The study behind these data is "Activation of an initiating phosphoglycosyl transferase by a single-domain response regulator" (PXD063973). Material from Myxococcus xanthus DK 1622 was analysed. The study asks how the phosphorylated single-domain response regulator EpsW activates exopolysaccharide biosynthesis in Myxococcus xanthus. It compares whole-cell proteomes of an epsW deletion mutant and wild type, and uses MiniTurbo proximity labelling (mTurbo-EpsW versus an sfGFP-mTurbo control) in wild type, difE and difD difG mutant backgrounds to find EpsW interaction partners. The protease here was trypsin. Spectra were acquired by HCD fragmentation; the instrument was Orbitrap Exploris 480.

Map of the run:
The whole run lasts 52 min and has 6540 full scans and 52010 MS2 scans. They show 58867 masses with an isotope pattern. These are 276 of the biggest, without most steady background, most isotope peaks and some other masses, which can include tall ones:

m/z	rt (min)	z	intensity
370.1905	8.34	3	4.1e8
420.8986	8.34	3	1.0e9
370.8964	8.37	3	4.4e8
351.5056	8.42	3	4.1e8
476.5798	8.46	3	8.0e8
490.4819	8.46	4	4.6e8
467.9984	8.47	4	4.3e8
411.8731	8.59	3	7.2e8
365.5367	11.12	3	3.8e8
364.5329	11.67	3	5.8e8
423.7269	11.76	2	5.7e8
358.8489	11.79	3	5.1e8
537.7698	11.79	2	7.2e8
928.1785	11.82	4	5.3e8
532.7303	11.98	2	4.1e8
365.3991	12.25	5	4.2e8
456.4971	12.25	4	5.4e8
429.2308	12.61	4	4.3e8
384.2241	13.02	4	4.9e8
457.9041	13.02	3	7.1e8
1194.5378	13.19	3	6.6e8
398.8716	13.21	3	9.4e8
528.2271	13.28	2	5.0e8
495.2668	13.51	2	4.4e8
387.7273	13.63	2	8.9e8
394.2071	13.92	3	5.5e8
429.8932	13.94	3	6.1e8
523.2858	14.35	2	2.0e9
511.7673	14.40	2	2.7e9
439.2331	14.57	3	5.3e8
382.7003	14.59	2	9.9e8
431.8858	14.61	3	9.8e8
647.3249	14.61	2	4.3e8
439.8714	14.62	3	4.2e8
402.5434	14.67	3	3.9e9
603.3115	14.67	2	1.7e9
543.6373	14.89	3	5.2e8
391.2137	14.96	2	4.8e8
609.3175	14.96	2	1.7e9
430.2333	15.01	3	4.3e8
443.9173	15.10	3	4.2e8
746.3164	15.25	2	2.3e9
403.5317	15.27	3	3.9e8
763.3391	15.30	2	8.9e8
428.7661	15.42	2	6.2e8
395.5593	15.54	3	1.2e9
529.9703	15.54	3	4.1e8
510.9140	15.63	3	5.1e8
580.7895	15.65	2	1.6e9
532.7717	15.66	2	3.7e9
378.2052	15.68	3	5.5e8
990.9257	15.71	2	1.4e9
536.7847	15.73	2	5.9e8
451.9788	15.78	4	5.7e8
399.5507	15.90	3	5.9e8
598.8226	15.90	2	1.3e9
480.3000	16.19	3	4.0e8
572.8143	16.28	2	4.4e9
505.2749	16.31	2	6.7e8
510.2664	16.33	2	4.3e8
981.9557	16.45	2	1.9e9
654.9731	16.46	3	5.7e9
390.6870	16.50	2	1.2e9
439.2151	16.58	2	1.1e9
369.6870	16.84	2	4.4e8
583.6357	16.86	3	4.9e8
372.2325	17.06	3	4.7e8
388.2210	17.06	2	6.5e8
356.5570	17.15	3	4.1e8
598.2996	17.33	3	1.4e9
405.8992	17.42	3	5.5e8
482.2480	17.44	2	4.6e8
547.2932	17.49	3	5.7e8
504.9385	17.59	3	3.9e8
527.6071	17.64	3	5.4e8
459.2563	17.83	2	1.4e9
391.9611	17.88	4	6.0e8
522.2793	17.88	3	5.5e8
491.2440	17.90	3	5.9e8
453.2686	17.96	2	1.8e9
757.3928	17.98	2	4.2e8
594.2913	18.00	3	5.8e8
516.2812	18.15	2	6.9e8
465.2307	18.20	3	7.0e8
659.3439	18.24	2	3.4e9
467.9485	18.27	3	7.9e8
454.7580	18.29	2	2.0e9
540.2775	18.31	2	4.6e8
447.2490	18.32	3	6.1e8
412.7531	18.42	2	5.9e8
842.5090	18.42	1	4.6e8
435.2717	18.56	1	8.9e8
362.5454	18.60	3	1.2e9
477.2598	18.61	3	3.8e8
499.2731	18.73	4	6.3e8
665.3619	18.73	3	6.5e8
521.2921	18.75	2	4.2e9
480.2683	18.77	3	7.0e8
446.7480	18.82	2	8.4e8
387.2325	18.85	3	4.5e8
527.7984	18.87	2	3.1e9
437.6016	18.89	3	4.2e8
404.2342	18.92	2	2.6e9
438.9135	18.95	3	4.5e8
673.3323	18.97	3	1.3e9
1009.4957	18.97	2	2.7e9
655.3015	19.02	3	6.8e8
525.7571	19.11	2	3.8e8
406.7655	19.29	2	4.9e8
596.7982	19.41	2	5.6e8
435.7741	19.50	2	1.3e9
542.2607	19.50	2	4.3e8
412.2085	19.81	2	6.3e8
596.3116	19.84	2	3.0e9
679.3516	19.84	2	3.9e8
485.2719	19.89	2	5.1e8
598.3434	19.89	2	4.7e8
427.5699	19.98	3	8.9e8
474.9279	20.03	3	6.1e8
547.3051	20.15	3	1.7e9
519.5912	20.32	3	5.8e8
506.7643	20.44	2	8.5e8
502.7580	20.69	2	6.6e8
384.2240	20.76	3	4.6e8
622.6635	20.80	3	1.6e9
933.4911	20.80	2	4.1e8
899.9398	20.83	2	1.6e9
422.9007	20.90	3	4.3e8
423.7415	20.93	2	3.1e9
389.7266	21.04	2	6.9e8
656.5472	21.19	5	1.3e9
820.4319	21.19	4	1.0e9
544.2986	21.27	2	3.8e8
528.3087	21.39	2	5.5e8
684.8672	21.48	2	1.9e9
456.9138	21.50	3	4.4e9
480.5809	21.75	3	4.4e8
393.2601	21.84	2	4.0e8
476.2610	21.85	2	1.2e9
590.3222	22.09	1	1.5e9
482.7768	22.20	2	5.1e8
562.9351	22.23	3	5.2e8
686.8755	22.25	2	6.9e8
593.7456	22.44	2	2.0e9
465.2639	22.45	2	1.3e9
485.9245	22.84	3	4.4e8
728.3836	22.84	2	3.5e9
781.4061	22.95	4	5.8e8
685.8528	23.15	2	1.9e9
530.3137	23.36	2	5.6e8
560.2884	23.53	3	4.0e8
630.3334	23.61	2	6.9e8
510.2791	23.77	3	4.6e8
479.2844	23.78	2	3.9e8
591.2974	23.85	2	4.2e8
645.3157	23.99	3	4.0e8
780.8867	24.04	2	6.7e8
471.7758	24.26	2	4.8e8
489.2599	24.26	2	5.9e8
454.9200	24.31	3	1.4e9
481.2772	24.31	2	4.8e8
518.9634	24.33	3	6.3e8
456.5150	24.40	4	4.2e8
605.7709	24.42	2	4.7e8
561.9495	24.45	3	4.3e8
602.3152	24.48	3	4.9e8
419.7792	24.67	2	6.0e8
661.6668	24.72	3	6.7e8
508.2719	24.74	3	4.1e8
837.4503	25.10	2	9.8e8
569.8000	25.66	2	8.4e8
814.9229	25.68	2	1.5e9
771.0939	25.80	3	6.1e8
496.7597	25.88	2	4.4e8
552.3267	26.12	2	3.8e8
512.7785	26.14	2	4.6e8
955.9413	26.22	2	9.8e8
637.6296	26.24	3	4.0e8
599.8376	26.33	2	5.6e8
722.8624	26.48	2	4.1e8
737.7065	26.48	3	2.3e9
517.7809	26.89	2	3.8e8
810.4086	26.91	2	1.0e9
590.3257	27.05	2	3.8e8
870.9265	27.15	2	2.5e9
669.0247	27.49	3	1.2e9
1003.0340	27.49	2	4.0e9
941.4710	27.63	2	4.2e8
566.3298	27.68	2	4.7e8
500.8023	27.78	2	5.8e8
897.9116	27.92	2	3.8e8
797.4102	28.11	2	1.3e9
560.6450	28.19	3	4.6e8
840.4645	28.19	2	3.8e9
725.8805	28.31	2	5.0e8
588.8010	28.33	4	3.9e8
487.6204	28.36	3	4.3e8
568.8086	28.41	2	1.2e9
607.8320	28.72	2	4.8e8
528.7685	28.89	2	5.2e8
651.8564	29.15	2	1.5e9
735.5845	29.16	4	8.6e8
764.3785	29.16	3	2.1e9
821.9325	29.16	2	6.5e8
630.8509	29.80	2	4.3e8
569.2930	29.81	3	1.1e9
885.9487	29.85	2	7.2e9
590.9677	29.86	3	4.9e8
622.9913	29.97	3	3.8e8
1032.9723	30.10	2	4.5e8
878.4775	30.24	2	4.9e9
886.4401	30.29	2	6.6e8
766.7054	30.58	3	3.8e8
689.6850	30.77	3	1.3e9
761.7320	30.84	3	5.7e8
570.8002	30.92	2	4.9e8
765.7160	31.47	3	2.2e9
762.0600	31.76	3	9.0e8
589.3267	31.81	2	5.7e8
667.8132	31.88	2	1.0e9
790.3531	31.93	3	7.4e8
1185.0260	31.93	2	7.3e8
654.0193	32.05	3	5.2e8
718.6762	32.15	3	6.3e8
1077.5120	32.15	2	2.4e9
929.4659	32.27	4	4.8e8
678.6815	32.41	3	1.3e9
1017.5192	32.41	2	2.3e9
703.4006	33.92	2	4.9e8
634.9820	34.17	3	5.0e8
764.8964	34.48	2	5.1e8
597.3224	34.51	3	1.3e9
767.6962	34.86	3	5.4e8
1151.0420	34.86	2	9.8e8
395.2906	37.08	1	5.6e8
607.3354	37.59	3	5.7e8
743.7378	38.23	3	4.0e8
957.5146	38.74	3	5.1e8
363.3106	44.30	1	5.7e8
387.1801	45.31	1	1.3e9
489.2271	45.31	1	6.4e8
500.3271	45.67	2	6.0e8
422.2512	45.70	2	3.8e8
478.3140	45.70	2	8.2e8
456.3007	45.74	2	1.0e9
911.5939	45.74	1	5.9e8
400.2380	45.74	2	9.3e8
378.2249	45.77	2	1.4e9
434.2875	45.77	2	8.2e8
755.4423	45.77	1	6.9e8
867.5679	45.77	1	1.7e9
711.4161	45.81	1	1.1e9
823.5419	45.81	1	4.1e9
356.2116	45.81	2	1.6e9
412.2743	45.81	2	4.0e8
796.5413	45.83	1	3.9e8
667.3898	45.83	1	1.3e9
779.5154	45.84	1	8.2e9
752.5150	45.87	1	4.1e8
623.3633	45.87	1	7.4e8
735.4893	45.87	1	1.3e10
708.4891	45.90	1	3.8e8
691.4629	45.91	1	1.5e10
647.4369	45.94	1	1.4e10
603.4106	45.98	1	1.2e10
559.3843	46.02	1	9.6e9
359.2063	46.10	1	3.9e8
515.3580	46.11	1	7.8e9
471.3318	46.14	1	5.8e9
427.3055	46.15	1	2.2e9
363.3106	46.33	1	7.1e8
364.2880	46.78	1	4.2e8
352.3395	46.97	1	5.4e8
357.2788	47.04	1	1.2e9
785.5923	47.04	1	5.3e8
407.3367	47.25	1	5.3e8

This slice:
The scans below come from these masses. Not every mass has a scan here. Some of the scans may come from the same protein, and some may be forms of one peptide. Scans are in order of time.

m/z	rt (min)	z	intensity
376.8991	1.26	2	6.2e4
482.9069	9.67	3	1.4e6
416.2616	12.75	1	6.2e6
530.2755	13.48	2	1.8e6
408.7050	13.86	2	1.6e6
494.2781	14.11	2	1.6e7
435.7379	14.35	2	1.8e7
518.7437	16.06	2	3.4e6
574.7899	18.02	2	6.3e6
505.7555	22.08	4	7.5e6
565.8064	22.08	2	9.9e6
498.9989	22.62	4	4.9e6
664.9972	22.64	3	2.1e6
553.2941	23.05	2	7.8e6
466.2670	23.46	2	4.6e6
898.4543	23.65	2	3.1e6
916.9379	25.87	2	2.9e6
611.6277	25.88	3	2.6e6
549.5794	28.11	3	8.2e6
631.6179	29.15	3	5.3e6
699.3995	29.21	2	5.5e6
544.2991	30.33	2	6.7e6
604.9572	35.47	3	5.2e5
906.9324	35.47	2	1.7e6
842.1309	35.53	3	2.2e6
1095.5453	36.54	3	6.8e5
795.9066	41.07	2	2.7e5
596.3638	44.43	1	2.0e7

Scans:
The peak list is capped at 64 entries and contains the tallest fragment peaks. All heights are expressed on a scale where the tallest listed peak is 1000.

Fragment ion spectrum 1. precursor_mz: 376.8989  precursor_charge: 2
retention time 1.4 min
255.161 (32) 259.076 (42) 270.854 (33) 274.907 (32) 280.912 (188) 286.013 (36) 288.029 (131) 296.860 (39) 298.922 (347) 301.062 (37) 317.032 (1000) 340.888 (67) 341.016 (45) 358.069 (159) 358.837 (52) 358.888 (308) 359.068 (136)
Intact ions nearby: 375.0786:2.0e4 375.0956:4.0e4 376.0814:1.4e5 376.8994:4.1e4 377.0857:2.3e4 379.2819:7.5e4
Best candidate: no peptide assigned

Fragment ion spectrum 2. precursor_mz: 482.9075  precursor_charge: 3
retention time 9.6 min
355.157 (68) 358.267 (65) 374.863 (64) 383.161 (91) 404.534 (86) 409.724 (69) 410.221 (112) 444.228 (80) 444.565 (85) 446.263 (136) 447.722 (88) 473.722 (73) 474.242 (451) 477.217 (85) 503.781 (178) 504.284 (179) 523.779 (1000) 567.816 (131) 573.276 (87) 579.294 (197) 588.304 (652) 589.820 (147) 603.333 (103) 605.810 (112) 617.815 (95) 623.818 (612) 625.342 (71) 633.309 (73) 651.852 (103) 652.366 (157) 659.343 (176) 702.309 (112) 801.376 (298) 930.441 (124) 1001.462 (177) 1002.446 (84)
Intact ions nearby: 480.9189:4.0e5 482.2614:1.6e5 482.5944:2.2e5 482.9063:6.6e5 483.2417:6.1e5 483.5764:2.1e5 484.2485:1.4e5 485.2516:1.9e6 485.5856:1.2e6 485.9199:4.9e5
Best candidate: EAAEVERTDAEVK, probability 99%
Protein: Uncharacterized protein (MXAN_1142, Q1DD71)
Fragment matches:
b4-18: 383.161
y7^2+: 409.724
y4: 446.263
y8^2+: 474.242
y9^2+: 523.779
y10-18^2+: 579.294
y10^2+: 588.304
y11^2+: 623.818
y12^2+: 659.343
y8-17: 930.441
b9: 1001.462

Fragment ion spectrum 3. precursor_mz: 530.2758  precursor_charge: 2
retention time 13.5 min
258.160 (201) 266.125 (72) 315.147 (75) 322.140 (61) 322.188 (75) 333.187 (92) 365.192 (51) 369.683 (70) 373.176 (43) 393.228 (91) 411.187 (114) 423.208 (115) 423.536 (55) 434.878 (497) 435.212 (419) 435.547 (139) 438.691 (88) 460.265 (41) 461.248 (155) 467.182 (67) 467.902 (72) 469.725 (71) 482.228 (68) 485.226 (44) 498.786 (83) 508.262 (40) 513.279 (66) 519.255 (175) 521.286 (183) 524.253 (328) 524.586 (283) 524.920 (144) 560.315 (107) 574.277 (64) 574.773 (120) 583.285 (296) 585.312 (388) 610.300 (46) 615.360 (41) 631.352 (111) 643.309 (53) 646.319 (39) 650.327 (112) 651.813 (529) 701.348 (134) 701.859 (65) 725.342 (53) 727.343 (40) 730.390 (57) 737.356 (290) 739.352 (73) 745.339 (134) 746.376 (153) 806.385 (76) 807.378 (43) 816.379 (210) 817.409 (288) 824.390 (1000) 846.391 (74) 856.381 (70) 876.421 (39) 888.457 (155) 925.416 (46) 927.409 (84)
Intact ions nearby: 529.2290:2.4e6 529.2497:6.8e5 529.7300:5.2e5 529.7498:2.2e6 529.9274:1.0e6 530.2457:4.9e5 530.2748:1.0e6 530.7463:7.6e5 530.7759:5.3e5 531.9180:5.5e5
Best candidate: ELADAVQGTR, probability 90%
Protein: DUF3137 domain-containing protein (MXAN_0957, Q1DDQ5)
Fragment matches:
y2-18: 258.160
y3: 333.187
b4-18: 411.187
y4: 461.248
b5-18: 482.228
y5: 560.315
y6: 631.352
y7: 746.376
y8: 817.409

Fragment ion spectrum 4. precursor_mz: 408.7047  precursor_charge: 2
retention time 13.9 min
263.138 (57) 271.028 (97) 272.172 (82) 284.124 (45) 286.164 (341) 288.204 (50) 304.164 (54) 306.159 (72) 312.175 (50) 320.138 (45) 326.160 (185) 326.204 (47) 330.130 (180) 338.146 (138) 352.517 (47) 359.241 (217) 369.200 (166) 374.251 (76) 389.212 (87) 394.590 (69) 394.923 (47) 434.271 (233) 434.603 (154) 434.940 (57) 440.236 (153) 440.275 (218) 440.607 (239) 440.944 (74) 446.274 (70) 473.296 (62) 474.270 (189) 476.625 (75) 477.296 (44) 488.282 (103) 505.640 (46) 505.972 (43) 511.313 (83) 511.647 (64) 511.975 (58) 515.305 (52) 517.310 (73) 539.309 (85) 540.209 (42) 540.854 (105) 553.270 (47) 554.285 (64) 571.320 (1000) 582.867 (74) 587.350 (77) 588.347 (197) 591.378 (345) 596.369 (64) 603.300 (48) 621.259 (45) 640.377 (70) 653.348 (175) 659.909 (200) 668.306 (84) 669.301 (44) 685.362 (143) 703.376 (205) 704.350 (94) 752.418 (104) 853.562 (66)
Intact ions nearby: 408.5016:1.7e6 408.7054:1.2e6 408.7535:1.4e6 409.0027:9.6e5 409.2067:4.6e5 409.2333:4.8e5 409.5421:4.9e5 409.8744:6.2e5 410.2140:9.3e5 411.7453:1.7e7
Best candidate: MNPDALR, probability 90%
Protein: Tyrosine--tRNA ligase (tyrS, Q1D838)
Fragment matches:
int. PDA: 284.124
y5^2+: 286.164
y2: 288.204
y3: 359.241
y4: 474.270
y5: 571.320
y6: 685.362
Likely also present: HAEDSVVVVDR/3 at m/z 409.21, with b3 338.146, y3 389.212, y4 488.282, b5 540.209, y5 587.350

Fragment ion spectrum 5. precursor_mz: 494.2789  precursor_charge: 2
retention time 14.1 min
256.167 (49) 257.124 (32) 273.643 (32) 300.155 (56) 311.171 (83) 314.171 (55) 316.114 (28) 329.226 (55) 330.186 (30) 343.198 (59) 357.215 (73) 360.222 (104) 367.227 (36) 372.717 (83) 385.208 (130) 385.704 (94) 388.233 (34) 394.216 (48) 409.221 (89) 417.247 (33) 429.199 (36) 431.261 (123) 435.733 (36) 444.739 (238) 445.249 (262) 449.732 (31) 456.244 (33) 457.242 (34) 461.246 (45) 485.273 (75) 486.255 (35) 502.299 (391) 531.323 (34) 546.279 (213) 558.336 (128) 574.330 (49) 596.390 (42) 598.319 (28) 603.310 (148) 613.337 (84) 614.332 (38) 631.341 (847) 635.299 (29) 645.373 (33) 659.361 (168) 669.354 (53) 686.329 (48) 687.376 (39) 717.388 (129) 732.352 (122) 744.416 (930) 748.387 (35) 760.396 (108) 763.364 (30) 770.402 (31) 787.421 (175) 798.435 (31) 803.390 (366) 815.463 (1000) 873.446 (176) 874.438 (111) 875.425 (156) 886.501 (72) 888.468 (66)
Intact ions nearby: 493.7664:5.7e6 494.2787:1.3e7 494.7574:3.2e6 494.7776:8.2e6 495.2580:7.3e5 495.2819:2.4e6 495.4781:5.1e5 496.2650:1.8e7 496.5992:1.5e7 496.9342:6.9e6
Best candidate: TAALEAANVK, probability 99%
Protein: histidine kinase (MXAN_0928, Q1DDT4)
Fragment matches:
int. AAL: 256.167
int. AAN: 257.124
int. ALE: 314.171
y3-17: 343.198
b4: 357.215
y3: 360.222
y7^2+: 372.717
int. AALE: 385.208
y4: 431.261
parent-18^2+: 485.273
b5: 486.255
y5: 502.299
y6-18: 613.337
y6: 631.341
y8-17: 798.435
y8: 815.463
y9: 886.501
Likely also present: IEGELGAAAR/2 at m/z 493.77, with b3 300.155, y4 388.233, b4 429.199, y5 445.249, y6 558.336, y7 687.376, y9 873.446

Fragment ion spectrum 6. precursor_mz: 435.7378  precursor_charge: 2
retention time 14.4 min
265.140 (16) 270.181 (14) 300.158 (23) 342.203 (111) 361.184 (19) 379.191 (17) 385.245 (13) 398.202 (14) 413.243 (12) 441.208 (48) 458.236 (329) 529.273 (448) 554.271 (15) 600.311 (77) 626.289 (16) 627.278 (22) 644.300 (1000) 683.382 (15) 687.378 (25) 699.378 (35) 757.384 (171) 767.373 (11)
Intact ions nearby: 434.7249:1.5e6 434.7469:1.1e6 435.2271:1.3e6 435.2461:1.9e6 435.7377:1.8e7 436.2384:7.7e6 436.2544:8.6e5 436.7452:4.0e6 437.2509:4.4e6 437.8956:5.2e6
Best candidate: LLDAPEGR, probability 99%
Protein: Methyltransferase domain-containing protein (MXAN_7068, Q1CWP2)
Fragment matches:
y5^2+: 265.140
int. LDA: 300.158
b3: 342.203
y3: 361.184
a4: 385.245
b4: 413.243
y4-17: 441.208
y4: 458.236
y5: 529.273
y6-18: 626.289
y6-17: 627.278
y6: 644.300
y7: 757.384

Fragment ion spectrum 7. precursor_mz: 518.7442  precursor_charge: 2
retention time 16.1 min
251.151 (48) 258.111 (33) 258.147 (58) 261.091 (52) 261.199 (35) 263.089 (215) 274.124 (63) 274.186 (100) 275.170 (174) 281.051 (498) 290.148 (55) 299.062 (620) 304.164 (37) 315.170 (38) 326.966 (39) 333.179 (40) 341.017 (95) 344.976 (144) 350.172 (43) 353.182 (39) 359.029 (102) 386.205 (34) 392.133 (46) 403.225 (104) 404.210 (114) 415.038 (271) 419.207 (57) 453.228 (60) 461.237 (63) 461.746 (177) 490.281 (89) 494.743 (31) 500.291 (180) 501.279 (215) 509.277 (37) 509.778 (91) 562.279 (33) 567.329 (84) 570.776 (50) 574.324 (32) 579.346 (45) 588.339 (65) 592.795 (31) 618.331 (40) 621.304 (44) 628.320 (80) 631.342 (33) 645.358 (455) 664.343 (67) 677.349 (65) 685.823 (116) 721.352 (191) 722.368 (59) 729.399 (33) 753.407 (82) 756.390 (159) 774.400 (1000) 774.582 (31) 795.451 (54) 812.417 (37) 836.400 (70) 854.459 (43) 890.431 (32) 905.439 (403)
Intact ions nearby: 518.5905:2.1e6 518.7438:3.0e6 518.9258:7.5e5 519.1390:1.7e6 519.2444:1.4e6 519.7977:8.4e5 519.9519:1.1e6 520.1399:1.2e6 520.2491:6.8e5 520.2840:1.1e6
Best candidate: MMEGALEGAK, probability 99%
Protein: Uncharacterized protein (MXAN_1142, Q1DD71)
Fragment matches:
int. EGA: 258.111
y3-17: 258.147
b2: 263.089
y3: 275.170
y4-18: 386.205
b3: 392.133
y4: 404.210
y9^2+: 453.228
y6: 588.339
y7-17: 628.320
y7: 645.358
y8-18: 756.390
y8: 774.400
y9: 905.439
Likely also present: KSASSLGSDGFNEVR/3 at m/z 518.59, with y2 274.186, b5 461.237, b6 574.324, b7 631.342, y5 664.343

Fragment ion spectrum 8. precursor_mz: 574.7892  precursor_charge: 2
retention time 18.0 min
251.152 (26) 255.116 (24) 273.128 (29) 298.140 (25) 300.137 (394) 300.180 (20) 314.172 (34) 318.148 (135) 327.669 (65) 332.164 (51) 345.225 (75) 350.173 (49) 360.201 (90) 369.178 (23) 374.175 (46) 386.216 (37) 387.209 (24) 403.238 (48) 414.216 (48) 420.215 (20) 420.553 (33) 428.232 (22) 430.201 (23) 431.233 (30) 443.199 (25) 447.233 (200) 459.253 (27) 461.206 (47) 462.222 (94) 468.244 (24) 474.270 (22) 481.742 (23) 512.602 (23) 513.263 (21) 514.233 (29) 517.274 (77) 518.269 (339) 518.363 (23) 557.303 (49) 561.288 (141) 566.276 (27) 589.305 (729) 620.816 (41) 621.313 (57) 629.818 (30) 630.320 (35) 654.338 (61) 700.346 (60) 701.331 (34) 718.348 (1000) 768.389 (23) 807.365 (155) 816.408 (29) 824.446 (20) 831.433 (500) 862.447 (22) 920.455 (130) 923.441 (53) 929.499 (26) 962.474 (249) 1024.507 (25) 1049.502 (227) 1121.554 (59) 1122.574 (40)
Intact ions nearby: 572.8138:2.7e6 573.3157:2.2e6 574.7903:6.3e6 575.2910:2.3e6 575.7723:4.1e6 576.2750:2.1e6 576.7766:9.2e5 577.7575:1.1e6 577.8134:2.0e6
Best candidate: VSMLEAASGQR, probability 99%
Protein: Uncharacterized protein (MXAN_1142, Q1DD71)
Fragment matches:
b3-18: 300.137
int. LEA: 314.172
b3: 318.148
int. SML: 332.164
y3: 360.201
int. MLE: 374.175
a4: 403.238
y4-17: 430.201
b4: 431.233
y4: 447.233
int. SMLE: 461.206
y9^2+: 481.742
y5: 518.269
parent-17^2+: 566.276
y6: 589.305
y7-18: 700.346
y7: 718.348
y8: 831.433
y9: 962.474
y10: 1049.502

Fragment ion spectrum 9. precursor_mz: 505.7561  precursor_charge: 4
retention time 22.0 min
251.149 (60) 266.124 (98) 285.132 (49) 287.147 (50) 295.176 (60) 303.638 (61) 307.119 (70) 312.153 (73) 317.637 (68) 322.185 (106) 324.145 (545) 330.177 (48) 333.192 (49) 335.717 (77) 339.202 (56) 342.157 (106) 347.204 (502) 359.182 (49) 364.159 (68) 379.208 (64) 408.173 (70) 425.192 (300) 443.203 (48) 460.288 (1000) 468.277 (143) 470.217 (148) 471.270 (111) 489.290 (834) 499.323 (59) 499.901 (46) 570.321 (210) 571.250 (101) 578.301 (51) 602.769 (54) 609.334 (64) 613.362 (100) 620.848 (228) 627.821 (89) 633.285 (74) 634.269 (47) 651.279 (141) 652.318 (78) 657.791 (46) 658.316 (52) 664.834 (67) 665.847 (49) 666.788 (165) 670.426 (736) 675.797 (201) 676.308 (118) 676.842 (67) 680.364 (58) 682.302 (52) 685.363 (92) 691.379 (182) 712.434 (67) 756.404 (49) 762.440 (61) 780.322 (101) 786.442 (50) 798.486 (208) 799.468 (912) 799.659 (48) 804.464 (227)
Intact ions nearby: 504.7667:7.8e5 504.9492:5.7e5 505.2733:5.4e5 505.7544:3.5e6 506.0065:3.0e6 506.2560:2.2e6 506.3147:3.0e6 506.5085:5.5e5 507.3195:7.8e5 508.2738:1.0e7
Best candidate: WHTPEETGFHQPILTAR, probability 99%
Protein: Methyltransferase domain-containing protein (MXAN_7068, Q1CWP2)
Fragment matches:
int. HQ: 266.124
b2: 324.145
y3-17: 330.177
y6^2+: 335.717
int. QPI: 339.202
int. GFH: 342.157
y3: 347.204
b3: 425.192
int. TGFH: 443.203
y4: 460.288
y8^2+: 468.277
int. GFHQ: 470.217
y10^2+: 570.321
b10-18^2+: 602.769
y11^2+: 620.848
b5-18: 633.285
b5: 651.279
b11-18^2+: 666.788
y6: 670.426
b11^2+: 675.797
y12-17^2+: 676.842
y12^2+: 685.363
b6: 780.322
y7: 798.486

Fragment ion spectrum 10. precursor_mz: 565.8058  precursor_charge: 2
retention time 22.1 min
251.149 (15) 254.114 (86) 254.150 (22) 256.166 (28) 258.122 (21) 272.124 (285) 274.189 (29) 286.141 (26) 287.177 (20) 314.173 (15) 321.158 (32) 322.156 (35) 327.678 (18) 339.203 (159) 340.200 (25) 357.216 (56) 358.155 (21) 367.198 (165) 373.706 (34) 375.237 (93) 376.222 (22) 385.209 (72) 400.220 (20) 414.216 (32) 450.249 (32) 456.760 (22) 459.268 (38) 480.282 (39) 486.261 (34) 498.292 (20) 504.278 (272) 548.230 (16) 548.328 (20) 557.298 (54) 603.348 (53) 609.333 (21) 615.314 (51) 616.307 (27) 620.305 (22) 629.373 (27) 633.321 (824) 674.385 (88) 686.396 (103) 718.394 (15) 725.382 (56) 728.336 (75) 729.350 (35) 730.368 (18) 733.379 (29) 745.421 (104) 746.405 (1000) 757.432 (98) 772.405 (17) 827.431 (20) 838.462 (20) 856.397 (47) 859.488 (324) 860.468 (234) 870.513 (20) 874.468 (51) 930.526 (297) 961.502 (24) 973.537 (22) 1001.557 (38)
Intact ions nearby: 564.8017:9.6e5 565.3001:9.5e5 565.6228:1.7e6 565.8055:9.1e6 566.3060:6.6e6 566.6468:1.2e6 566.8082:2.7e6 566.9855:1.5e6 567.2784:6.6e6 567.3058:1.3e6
Best candidate: EAALLEETVR, probability 99%
Protein: histidine kinase (MXAN_0928, Q1DDT4)
Fragment matches:
b3-18: 254.114
int. AAL: 256.166
b3: 272.124
y2: 274.189
a4: 357.216
b4-18: 367.198
y6^2+: 373.706
y3: 375.237
b4: 385.209
y8-18^2+: 456.760
b5-18: 480.282
b5: 498.292
y4: 504.278
parent-17^2+: 557.298
y5-18: 615.314
y5: 633.321
y6: 746.405
y7: 859.488
y8: 930.526
y9: 1001.557

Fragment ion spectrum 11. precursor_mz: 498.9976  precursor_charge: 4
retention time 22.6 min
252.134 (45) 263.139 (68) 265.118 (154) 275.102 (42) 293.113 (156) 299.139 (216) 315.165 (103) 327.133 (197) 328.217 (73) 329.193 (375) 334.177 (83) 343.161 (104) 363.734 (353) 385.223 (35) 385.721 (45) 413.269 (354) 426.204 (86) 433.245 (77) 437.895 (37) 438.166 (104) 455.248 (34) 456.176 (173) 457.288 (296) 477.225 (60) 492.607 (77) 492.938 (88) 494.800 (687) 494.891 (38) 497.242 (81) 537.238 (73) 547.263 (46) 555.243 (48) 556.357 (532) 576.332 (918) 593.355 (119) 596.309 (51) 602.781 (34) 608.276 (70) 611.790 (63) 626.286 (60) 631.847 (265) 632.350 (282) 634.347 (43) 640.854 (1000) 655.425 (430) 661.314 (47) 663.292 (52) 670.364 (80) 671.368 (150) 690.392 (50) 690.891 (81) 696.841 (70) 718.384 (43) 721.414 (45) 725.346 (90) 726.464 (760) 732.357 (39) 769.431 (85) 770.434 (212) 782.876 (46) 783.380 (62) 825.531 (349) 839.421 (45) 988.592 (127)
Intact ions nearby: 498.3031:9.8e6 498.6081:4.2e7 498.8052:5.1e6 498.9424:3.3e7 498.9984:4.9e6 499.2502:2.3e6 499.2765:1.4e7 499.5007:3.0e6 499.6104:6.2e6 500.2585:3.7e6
Best candidate: VSELTAAVEAAHADHASWK, probability 90%
Protein: Uncharacterized protein (MXAN_1142, Q1DD71)
Fragment matches:
y10^2+: 547.263
y11-18^2+: 602.781
y11^2+: 611.790
y12^2+: 661.314
y13^2+: 696.841
y6-18: 725.346
y14^2+: 732.357
y15^2+: 782.876
y15^2+ isotope: 783.380
y16^2+: 839.421
Likely also present: GGVEYYVAVVKPGR/3 at m/z 498.61, with y3 329.193, b4 343.161, y4 457.288, y5 556.357, y6 655.425, y7 726.464, y8 825.531, y9 988.592

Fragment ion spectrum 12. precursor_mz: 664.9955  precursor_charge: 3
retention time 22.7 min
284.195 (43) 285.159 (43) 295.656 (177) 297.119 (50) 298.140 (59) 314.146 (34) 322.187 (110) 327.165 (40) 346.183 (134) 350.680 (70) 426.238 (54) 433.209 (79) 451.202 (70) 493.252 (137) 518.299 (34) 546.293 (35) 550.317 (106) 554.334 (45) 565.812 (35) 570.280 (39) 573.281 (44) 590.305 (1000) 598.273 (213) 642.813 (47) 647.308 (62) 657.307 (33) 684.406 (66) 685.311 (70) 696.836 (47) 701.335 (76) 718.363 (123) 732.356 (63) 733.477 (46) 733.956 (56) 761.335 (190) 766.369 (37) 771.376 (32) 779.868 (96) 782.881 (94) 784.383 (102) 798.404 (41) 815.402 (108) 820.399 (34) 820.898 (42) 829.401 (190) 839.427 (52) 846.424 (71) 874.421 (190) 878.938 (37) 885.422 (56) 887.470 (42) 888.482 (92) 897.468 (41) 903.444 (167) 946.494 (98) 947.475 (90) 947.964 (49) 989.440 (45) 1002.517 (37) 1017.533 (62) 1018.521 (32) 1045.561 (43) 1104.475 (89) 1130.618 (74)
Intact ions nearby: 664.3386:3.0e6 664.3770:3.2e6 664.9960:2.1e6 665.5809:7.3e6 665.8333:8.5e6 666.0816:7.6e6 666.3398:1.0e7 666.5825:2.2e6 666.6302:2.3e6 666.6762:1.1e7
Same neutral mass as scan 11, at another charge and at about the same time. The peaks in common include scan 11's y13^2+, y14^2+, y15^2+ and y16^2+.
Best candidate: VSELTAAVEAAHADHASWK, probability 90%
Protein: Uncharacterized protein (MXAN_1142, Q1DD71)
Fragment matches:
b3-18: 298.140
b12^2+: 590.305
y13^2+: 696.836
y14^2+: 732.356
y15^2+: 782.881
y16^2+: 839.427
y18^2+: 947.475

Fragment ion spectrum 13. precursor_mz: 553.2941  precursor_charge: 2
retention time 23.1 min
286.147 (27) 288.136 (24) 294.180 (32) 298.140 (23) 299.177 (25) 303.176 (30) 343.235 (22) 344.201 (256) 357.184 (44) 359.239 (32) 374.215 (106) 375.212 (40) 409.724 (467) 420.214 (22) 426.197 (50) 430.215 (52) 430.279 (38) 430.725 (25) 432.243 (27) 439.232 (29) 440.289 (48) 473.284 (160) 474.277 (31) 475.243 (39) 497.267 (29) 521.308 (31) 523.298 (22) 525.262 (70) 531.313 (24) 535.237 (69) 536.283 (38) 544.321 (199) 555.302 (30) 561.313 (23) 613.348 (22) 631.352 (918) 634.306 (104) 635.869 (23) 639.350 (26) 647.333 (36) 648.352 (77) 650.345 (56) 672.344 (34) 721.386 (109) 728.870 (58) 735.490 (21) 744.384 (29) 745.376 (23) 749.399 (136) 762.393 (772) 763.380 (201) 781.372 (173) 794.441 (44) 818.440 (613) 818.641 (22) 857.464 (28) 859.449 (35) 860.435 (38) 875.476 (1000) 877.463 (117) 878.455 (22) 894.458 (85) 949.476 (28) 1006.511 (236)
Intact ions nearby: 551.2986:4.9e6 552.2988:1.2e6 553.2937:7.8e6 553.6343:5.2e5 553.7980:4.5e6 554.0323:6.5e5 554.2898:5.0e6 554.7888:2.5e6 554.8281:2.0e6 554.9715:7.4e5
Best candidate: VMLMSAVAQR, probability 99%
Protein: histidine kinase (MXAN_0928, Q1DDT4)
Fragment matches:
y2: 303.176
b3: 344.201
y3: 374.215
y4: 473.284
b4: 475.243
y5: 544.321
y6-18: 613.348
y6: 631.352
y7-18: 744.384
y7: 762.393
y8-18: 857.464
y8: 875.476
y9: 1006.511
Likely also present: VGMPAEQVFK/2 at m/z 553.29, with b3 288.136, y2 294.180, y4 521.308, y6 721.386, y7 818.440, y8 949.476

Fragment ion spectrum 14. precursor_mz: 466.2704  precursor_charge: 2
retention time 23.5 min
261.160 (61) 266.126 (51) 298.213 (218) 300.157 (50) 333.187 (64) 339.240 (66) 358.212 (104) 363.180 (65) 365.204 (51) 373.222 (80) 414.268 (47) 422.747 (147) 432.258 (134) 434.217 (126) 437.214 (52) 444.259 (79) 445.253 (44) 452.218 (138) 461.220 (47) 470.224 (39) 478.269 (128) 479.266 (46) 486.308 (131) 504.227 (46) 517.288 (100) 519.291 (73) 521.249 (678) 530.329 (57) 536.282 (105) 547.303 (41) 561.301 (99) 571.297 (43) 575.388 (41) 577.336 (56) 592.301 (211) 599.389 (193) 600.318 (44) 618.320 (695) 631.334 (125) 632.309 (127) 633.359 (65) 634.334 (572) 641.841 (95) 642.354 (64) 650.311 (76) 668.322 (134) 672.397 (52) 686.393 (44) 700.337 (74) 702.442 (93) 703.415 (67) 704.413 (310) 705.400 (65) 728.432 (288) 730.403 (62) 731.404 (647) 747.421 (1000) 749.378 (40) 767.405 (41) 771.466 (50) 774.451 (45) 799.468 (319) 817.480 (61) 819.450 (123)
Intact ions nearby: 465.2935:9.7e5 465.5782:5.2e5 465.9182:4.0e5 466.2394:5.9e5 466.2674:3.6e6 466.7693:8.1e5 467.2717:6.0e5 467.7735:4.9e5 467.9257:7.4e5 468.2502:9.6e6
Best candidate: AILLSAGMR, probability 75%
Protein: DUF3137 domain-containing protein (MXAN_0957, Q1DDQ5), if the peptide is right
Fragment matches:
b3: 298.213
y3: 363.180
y7-18^2+: 365.204
y4: 434.217
y5-17: 504.227
y5: 521.249
y6: 634.334
y7: 747.421

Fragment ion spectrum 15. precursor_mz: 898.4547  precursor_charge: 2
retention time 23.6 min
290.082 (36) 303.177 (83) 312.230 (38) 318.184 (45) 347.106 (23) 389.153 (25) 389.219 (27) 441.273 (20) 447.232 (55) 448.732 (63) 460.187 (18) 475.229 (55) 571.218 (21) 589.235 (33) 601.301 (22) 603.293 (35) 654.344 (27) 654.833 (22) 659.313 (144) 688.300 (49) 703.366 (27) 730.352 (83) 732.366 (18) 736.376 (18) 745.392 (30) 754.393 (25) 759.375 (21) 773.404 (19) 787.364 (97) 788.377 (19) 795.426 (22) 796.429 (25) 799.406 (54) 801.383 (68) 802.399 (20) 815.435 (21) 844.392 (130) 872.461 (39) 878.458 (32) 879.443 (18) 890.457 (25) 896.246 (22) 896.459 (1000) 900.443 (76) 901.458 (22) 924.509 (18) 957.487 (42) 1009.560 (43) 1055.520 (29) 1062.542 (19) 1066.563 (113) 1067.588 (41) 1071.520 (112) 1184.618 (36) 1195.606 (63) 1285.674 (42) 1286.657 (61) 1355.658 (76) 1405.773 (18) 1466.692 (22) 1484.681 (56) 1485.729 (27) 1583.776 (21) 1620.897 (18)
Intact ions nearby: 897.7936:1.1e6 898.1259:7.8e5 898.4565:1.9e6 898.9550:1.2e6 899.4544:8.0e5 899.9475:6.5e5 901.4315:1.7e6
Best candidate: LVVEC[+57.0215]EGLPPVQGN[+0.9840]GAR, probability 98%
Protein: histidine kinase (MXAN_0928, Q1DDT4)
Fragment matches:
int. EC[+57.0215]: 290.082
y3: 303.177
b3: 312.230
b4: 441.273
y9^2+: 448.732
int. C[+57.0215]EGL: 460.187
y5: 475.229
b5: 601.301
y6: 603.293
b6: 730.352
a7: 759.375
b7: 787.364
y8: 799.406
a8: 872.461
y9-17: 879.443
y9: 896.459
b8: 900.443
y10: 1009.560
y11: 1066.563
y12: 1195.606
y13: 1355.658
y14-18: 1466.692
y14: 1484.681
y15: 1583.776

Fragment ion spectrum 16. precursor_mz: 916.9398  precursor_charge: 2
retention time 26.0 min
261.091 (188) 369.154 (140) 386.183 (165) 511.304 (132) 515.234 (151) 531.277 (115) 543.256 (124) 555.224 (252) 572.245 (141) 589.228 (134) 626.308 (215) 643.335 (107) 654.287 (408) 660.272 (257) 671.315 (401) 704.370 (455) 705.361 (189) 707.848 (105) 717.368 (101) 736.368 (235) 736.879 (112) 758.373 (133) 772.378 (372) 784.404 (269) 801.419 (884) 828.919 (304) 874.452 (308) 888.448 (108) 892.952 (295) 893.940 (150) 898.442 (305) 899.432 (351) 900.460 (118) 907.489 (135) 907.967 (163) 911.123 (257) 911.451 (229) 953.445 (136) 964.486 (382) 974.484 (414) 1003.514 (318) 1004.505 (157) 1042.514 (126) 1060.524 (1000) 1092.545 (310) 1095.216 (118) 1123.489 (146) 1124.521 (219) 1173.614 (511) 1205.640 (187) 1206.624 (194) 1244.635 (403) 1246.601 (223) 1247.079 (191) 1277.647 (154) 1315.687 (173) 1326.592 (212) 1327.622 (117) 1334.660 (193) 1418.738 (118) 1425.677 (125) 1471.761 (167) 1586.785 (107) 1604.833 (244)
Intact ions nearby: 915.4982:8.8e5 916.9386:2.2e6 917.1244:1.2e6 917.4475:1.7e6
Best candidate: MEADAAALGEAVQQAETK, probability 90%
Protein: Uncharacterized protein (MXAN_1142, Q1DD71)
Fragment matches:
b2: 261.091
b6: 589.228
b7: 660.272
y6: 704.370
y8: 874.452
y9: 1003.514
y10-18: 1042.514
y10: 1060.524
y11: 1173.614
y12: 1244.635
y13: 1315.687

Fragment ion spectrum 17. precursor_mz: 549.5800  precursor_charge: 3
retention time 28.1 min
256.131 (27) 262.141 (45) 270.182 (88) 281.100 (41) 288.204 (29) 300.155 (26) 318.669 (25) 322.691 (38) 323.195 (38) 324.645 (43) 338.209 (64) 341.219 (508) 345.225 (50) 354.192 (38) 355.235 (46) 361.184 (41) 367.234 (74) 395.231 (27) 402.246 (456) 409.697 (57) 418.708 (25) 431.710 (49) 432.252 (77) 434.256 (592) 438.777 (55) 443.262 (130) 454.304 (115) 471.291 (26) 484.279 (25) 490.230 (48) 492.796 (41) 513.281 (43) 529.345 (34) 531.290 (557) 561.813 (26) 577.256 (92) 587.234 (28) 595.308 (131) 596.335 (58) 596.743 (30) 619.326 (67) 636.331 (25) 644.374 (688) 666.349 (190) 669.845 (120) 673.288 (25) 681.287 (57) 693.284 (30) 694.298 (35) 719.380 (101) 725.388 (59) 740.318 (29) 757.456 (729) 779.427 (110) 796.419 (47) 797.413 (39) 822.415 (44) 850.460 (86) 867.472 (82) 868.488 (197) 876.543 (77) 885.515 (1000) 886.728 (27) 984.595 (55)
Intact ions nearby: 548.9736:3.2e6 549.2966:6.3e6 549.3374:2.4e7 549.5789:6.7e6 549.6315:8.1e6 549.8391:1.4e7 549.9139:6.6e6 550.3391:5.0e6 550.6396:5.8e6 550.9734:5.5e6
Best candidate: none found
Some peaks fit a peptide that may have been co-isolated: LVQLLEGGLR/2 at m/z 549.34, with y2 288.204, b3 341.219, y3 345.225, y4 402.246, b4 454.304, y5 531.290, y6 644.374, y7 757.456, y8 885.515

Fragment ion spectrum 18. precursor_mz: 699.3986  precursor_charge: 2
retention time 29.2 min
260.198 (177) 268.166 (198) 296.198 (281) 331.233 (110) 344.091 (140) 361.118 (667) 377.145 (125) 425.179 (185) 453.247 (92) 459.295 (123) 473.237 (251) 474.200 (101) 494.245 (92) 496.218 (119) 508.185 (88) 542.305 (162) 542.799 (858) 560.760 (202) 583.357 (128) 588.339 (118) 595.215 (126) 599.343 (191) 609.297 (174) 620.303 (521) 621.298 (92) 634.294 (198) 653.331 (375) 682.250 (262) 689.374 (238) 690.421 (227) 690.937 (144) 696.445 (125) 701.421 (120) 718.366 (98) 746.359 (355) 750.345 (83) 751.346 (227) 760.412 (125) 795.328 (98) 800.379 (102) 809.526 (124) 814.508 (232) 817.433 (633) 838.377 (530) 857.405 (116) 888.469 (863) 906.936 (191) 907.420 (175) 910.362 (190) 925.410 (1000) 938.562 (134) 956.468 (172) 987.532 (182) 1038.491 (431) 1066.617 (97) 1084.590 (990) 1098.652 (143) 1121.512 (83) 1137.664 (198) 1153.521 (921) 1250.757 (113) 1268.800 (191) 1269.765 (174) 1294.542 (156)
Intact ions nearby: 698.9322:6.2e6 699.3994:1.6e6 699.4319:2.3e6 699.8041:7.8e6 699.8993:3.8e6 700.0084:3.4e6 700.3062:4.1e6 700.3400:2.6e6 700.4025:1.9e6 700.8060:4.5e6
Best candidate: VTLPVAGAFAQAPR, probability 99%
Protein: histidine kinase (MXAN_0928, Q1DDT4)
Fragment matches:
int. PVA: 268.166
b3-18: 296.198
y5: 542.305
y11^2+: 542.799
y12^2+: 599.343
y6: 689.374
y7: 760.412
y8: 817.433
y9: 888.469
y10: 987.532
y11: 1084.590
Likely also present: KGLGNILLEQALK/2 at m/z 698.93, with y2 260.198, y3 331.233, y4 459.295, b6 583.357, y5 588.339, b7 696.445, y6 701.421, b8 809.526, y7 814.508, b9 938.562, y10 1098.652, b11 1137.664

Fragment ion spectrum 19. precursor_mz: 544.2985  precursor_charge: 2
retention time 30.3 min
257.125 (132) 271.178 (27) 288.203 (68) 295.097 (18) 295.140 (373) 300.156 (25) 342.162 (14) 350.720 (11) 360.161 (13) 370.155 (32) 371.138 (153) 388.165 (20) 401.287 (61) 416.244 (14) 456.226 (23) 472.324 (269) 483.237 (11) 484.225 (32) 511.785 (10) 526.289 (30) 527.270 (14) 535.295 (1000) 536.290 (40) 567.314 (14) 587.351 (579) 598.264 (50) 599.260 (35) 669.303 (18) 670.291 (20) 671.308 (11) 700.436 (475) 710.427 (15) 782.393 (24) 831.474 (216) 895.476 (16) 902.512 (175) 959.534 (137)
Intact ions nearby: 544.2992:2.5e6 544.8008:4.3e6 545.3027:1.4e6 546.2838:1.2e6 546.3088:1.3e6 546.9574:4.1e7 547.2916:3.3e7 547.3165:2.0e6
Best candidate: QGAMLDALLR, probability 99%
Protein: Methyltransferase domain-containing protein (MXAN_7068, Q1CWP2)
Fragment matches:
b3: 257.125
y2-17: 271.178
y2: 288.203
int. LDA: 300.156
y6^2+: 350.720
int. MLD: 360.161
b4-18: 370.155
b4-17: 371.138
b4: 388.165
y3: 401.287
y7^2+: 416.244
y4: 472.324
b5-18: 483.237
b5-17: 484.225
parent-18^2+: 535.295
y5: 587.351
b6-18: 598.264
b7-18: 669.303
b7-17: 670.291
y6: 700.436
b8-18: 782.393
y7: 831.474
b9-18: 895.476
y8: 902.512
y9: 959.534

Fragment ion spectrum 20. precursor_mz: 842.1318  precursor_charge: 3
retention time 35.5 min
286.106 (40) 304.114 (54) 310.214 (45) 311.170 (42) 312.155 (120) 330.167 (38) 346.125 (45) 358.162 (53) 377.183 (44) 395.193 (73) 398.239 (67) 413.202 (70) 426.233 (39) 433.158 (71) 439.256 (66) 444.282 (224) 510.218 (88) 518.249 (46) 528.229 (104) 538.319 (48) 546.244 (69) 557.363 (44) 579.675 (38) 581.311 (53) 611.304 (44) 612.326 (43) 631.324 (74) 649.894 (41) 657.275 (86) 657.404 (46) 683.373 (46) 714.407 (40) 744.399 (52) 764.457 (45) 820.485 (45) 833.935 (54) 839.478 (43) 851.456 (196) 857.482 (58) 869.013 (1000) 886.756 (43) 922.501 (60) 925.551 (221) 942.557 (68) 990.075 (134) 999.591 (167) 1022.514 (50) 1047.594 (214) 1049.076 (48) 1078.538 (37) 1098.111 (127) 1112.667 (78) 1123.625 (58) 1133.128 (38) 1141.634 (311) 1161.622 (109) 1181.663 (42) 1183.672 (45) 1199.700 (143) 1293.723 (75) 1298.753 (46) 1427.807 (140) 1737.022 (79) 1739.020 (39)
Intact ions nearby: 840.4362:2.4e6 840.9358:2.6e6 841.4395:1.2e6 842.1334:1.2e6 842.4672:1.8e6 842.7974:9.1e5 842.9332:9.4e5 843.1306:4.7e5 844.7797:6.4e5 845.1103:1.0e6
Best candidate: ELSTDELPLVEVSLGGAEKLPVTK, probability 99%
Protein: Tyrosine--tRNA ligase (tyrS, Q1D838)
Fragment matches:
int. STD-18: 286.106
int. STD: 304.114
int. PLV: 310.214
b3-18: 312.155
b3: 330.167
int. TDE: 346.125
int. DEL: 358.162
b4-18: 413.202
int. STDE: 433.158
int. PLVE: 439.256
y4: 444.282
a5: 518.249
b5-18: 528.229
b5: 546.244
y5: 557.363
y13^2+: 649.894
b6-18: 657.275
y14^2+: 714.407
y16^2+: 820.485
y17^2+: 869.013
y18^2+: 925.551
y9: 942.557
y19^2+: 990.075
y10: 999.591
y20^2+: 1047.594
y21^2+: 1098.111
y11: 1112.667
y22-17^2+: 1133.128
y22^2+: 1141.634
y12: 1199.700
y13: 1298.753
y14: 1427.807
y17: 1737.022

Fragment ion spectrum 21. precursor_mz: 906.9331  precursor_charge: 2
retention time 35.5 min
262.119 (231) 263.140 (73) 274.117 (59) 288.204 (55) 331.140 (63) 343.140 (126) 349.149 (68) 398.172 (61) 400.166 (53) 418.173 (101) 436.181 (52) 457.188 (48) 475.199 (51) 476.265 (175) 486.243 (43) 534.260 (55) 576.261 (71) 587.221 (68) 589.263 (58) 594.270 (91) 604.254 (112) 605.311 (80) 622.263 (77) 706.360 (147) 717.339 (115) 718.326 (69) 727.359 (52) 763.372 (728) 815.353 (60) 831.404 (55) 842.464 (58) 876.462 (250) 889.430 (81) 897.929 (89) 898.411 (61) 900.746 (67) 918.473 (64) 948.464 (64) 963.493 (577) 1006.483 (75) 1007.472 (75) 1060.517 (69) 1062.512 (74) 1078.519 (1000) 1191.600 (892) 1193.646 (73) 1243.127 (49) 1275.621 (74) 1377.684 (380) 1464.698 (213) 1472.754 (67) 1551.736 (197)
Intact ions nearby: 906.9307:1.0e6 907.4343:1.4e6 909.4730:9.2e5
Best candidate: FNSSWLDSLGTEGMIR, probability 99%
Protein: Tyrosine--tRNA ligase (tyrS, Q1D838)
Fragment matches:
b2: 262.119
int. SW: 274.117
y2: 288.204
b3-18: 331.140
b3: 349.149
b4-18: 418.173
b4: 436.181
y4: 476.265
a5: 594.270
b5-18: 604.254
y5: 605.311
b5: 622.263
y6: 706.360
b6-18: 717.339
b6-17: 718.326
y7: 763.372
y8: 876.462
parent-18^2+: 897.929
parent-17^2+: 898.411
y9: 963.493
y10-18: 1060.517
y10: 1078.519
y11: 1191.600
y12: 1377.684
y13: 1464.698
y14: 1551.736

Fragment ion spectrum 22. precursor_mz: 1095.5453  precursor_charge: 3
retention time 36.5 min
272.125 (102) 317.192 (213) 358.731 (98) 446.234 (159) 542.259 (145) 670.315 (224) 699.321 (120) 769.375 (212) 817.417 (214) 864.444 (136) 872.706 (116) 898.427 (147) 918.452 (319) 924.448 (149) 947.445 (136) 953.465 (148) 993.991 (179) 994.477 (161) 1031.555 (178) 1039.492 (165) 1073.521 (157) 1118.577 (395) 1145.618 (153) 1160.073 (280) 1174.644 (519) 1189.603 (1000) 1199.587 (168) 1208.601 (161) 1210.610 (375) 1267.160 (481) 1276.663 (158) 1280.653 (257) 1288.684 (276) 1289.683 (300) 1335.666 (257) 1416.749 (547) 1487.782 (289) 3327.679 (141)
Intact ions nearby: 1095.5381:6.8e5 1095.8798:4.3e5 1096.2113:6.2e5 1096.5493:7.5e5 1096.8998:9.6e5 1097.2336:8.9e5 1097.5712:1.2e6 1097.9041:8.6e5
Best candidate: AAQAEAQVESLTVGQGGAEAQVASLTEELEAAR, probability 99%
Protein: Uncharacterized protein (MXAN_1142, Q1DD71)
Fragment matches:
int. AEA: 272.125
y3: 317.192
y4: 446.234
b6: 542.259
b7: 670.315
b8: 769.375
y7: 817.417
b9: 898.427
y8: 918.452
y20^2+: 993.991
y9: 1031.555
y10: 1118.577
y11: 1189.603
b12: 1199.587
b13-18: 1280.653
y12: 1288.684
y12 isotope: 1289.683
y13: 1416.749
y14: 1487.782

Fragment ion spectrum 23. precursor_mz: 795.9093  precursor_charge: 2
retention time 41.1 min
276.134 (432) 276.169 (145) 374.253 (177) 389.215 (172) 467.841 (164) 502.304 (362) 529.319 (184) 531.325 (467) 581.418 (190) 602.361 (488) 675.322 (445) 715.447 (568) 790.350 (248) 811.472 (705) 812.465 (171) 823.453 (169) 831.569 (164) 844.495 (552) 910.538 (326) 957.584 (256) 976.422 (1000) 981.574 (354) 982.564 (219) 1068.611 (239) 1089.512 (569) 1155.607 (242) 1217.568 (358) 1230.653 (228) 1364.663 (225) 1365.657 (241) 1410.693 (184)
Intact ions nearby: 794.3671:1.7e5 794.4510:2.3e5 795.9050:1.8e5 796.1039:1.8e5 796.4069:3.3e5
Best candidate: ILFQIWDWAADGR, probability 99%
Protein: Methyltransferase domain-containing protein (MXAN_7068, Q1CWP2)
Fragment matches:
b4: 502.304
y6: 675.322
y7: 790.350
y8: 976.422
y9: 1089.512
b9-18: 1155.607
y10: 1217.568
Likely also present: RVLIVDDVASSGDTLELATALAR/3 at m/z 795.77, with y5 531.325, b5 581.418, y6 602.361, y7 715.447, b7 811.472, y8 844.495, b8 910.538, b9 981.574, b10 1068.611

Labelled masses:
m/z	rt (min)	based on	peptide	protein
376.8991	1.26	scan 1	unknown	-
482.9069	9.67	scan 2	EAAEVERTDAEVK	Uncharacterized protein (Q1DD71)
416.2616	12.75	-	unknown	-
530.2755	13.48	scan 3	ELADAVQGTR	DUF3137 domain-containing protein (Q1DDQ5)
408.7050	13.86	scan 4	MNPDALR	tyrS
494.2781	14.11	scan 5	TAALEAANVK	histidine kinase (Q1DDT4)
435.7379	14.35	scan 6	LLDAPEGR	Methyltransferase domain-containing protein (Q1CWP2)
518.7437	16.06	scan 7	MMEGALEGAK	Uncharacterized protein (Q1DD71)
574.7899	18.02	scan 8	VSMLEAASGQR	Uncharacterized protein (Q1DD71)
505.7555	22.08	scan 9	WHTPEETGFHQPILTAR	Methyltransferase domain-containing protein (Q1CWP2)
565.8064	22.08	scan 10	EAALLEETVR	histidine kinase (Q1DDT4)
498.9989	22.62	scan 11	VSELTAAVEAAHADHASWK	Uncharacterized protein (Q1DD71)
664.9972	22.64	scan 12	VSELTAAVEAAHADHASWK	Uncharacterized protein (Q1DD71)
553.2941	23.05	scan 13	VMLMSAVAQR	histidine kinase (Q1DDT4)
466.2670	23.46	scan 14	AILLSAGMR (uncertain)	DUF3137 domain-containing protein (Q1DDQ5), if the peptide is right
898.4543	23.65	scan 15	LVVEC[+57.0215]EGLPPVQGN[+0.9840]GAR	histidine kinase (Q1DDT4)
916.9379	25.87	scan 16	MEADAAALGEAVQQAETK	Uncharacterized protein (Q1DD71)
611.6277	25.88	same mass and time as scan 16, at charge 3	MEADAAALGEAVQQAETK	Uncharacterized protein (Q1DD71)
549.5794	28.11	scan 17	unknown	-
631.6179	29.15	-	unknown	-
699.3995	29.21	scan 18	VTLPVAGAFAQAPR	histidine kinase (Q1DDT4)
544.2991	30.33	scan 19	QGAMLDALLR	Methyltransferase domain-containing protein (Q1CWP2)
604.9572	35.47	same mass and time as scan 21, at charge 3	FNSSWLDSLGTEGMIR	tyrS
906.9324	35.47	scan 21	FNSSWLDSLGTEGMIR	tyrS
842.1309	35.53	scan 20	ELSTDELPLVEVSLGGAEKLPVTK	tyrS
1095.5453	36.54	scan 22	AAQAEAQVESLTVGQGGAEAQVASLTEELEAAR	Uncharacterized protein (Q1DD71)
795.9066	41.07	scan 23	ILFQIWDWAADGR	Methyltransferase domain-containing protein (Q1CWP2)
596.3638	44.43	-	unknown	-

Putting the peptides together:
- Scans 2, 7, 8, 11, 12, 16 and 22: 6 peptides of Uncharacterized protein (MXAN_1142, Q1DD71). These scans cover residues 468-504, 528-538, 564-609 and 624-633 of its 751 residues.
- Scans 4, 20 and 21: 3 peptides of Tyrosine--tRNA ligase (tyrS, Q1D838). These scans cover residues 1-7, 132-147 and 340-363 of its 420 residues.
- Scans 5, 10, 13, 15 and 18: 5 peptides of histidine kinase (MXAN_0928, Q1DDT4). These scans cover residues 8-17, 47-56, 59-68, 193-209 and 312-325 of its 334 residues.
- Scans 6, 9, 19 and 23: 4 peptides of Methyltransferase domain-containing protein (MXAN_7068, Q1CWP2). These scans cover residues 42-51, 182-189, 191-203 and 250-266 of its 268 residues.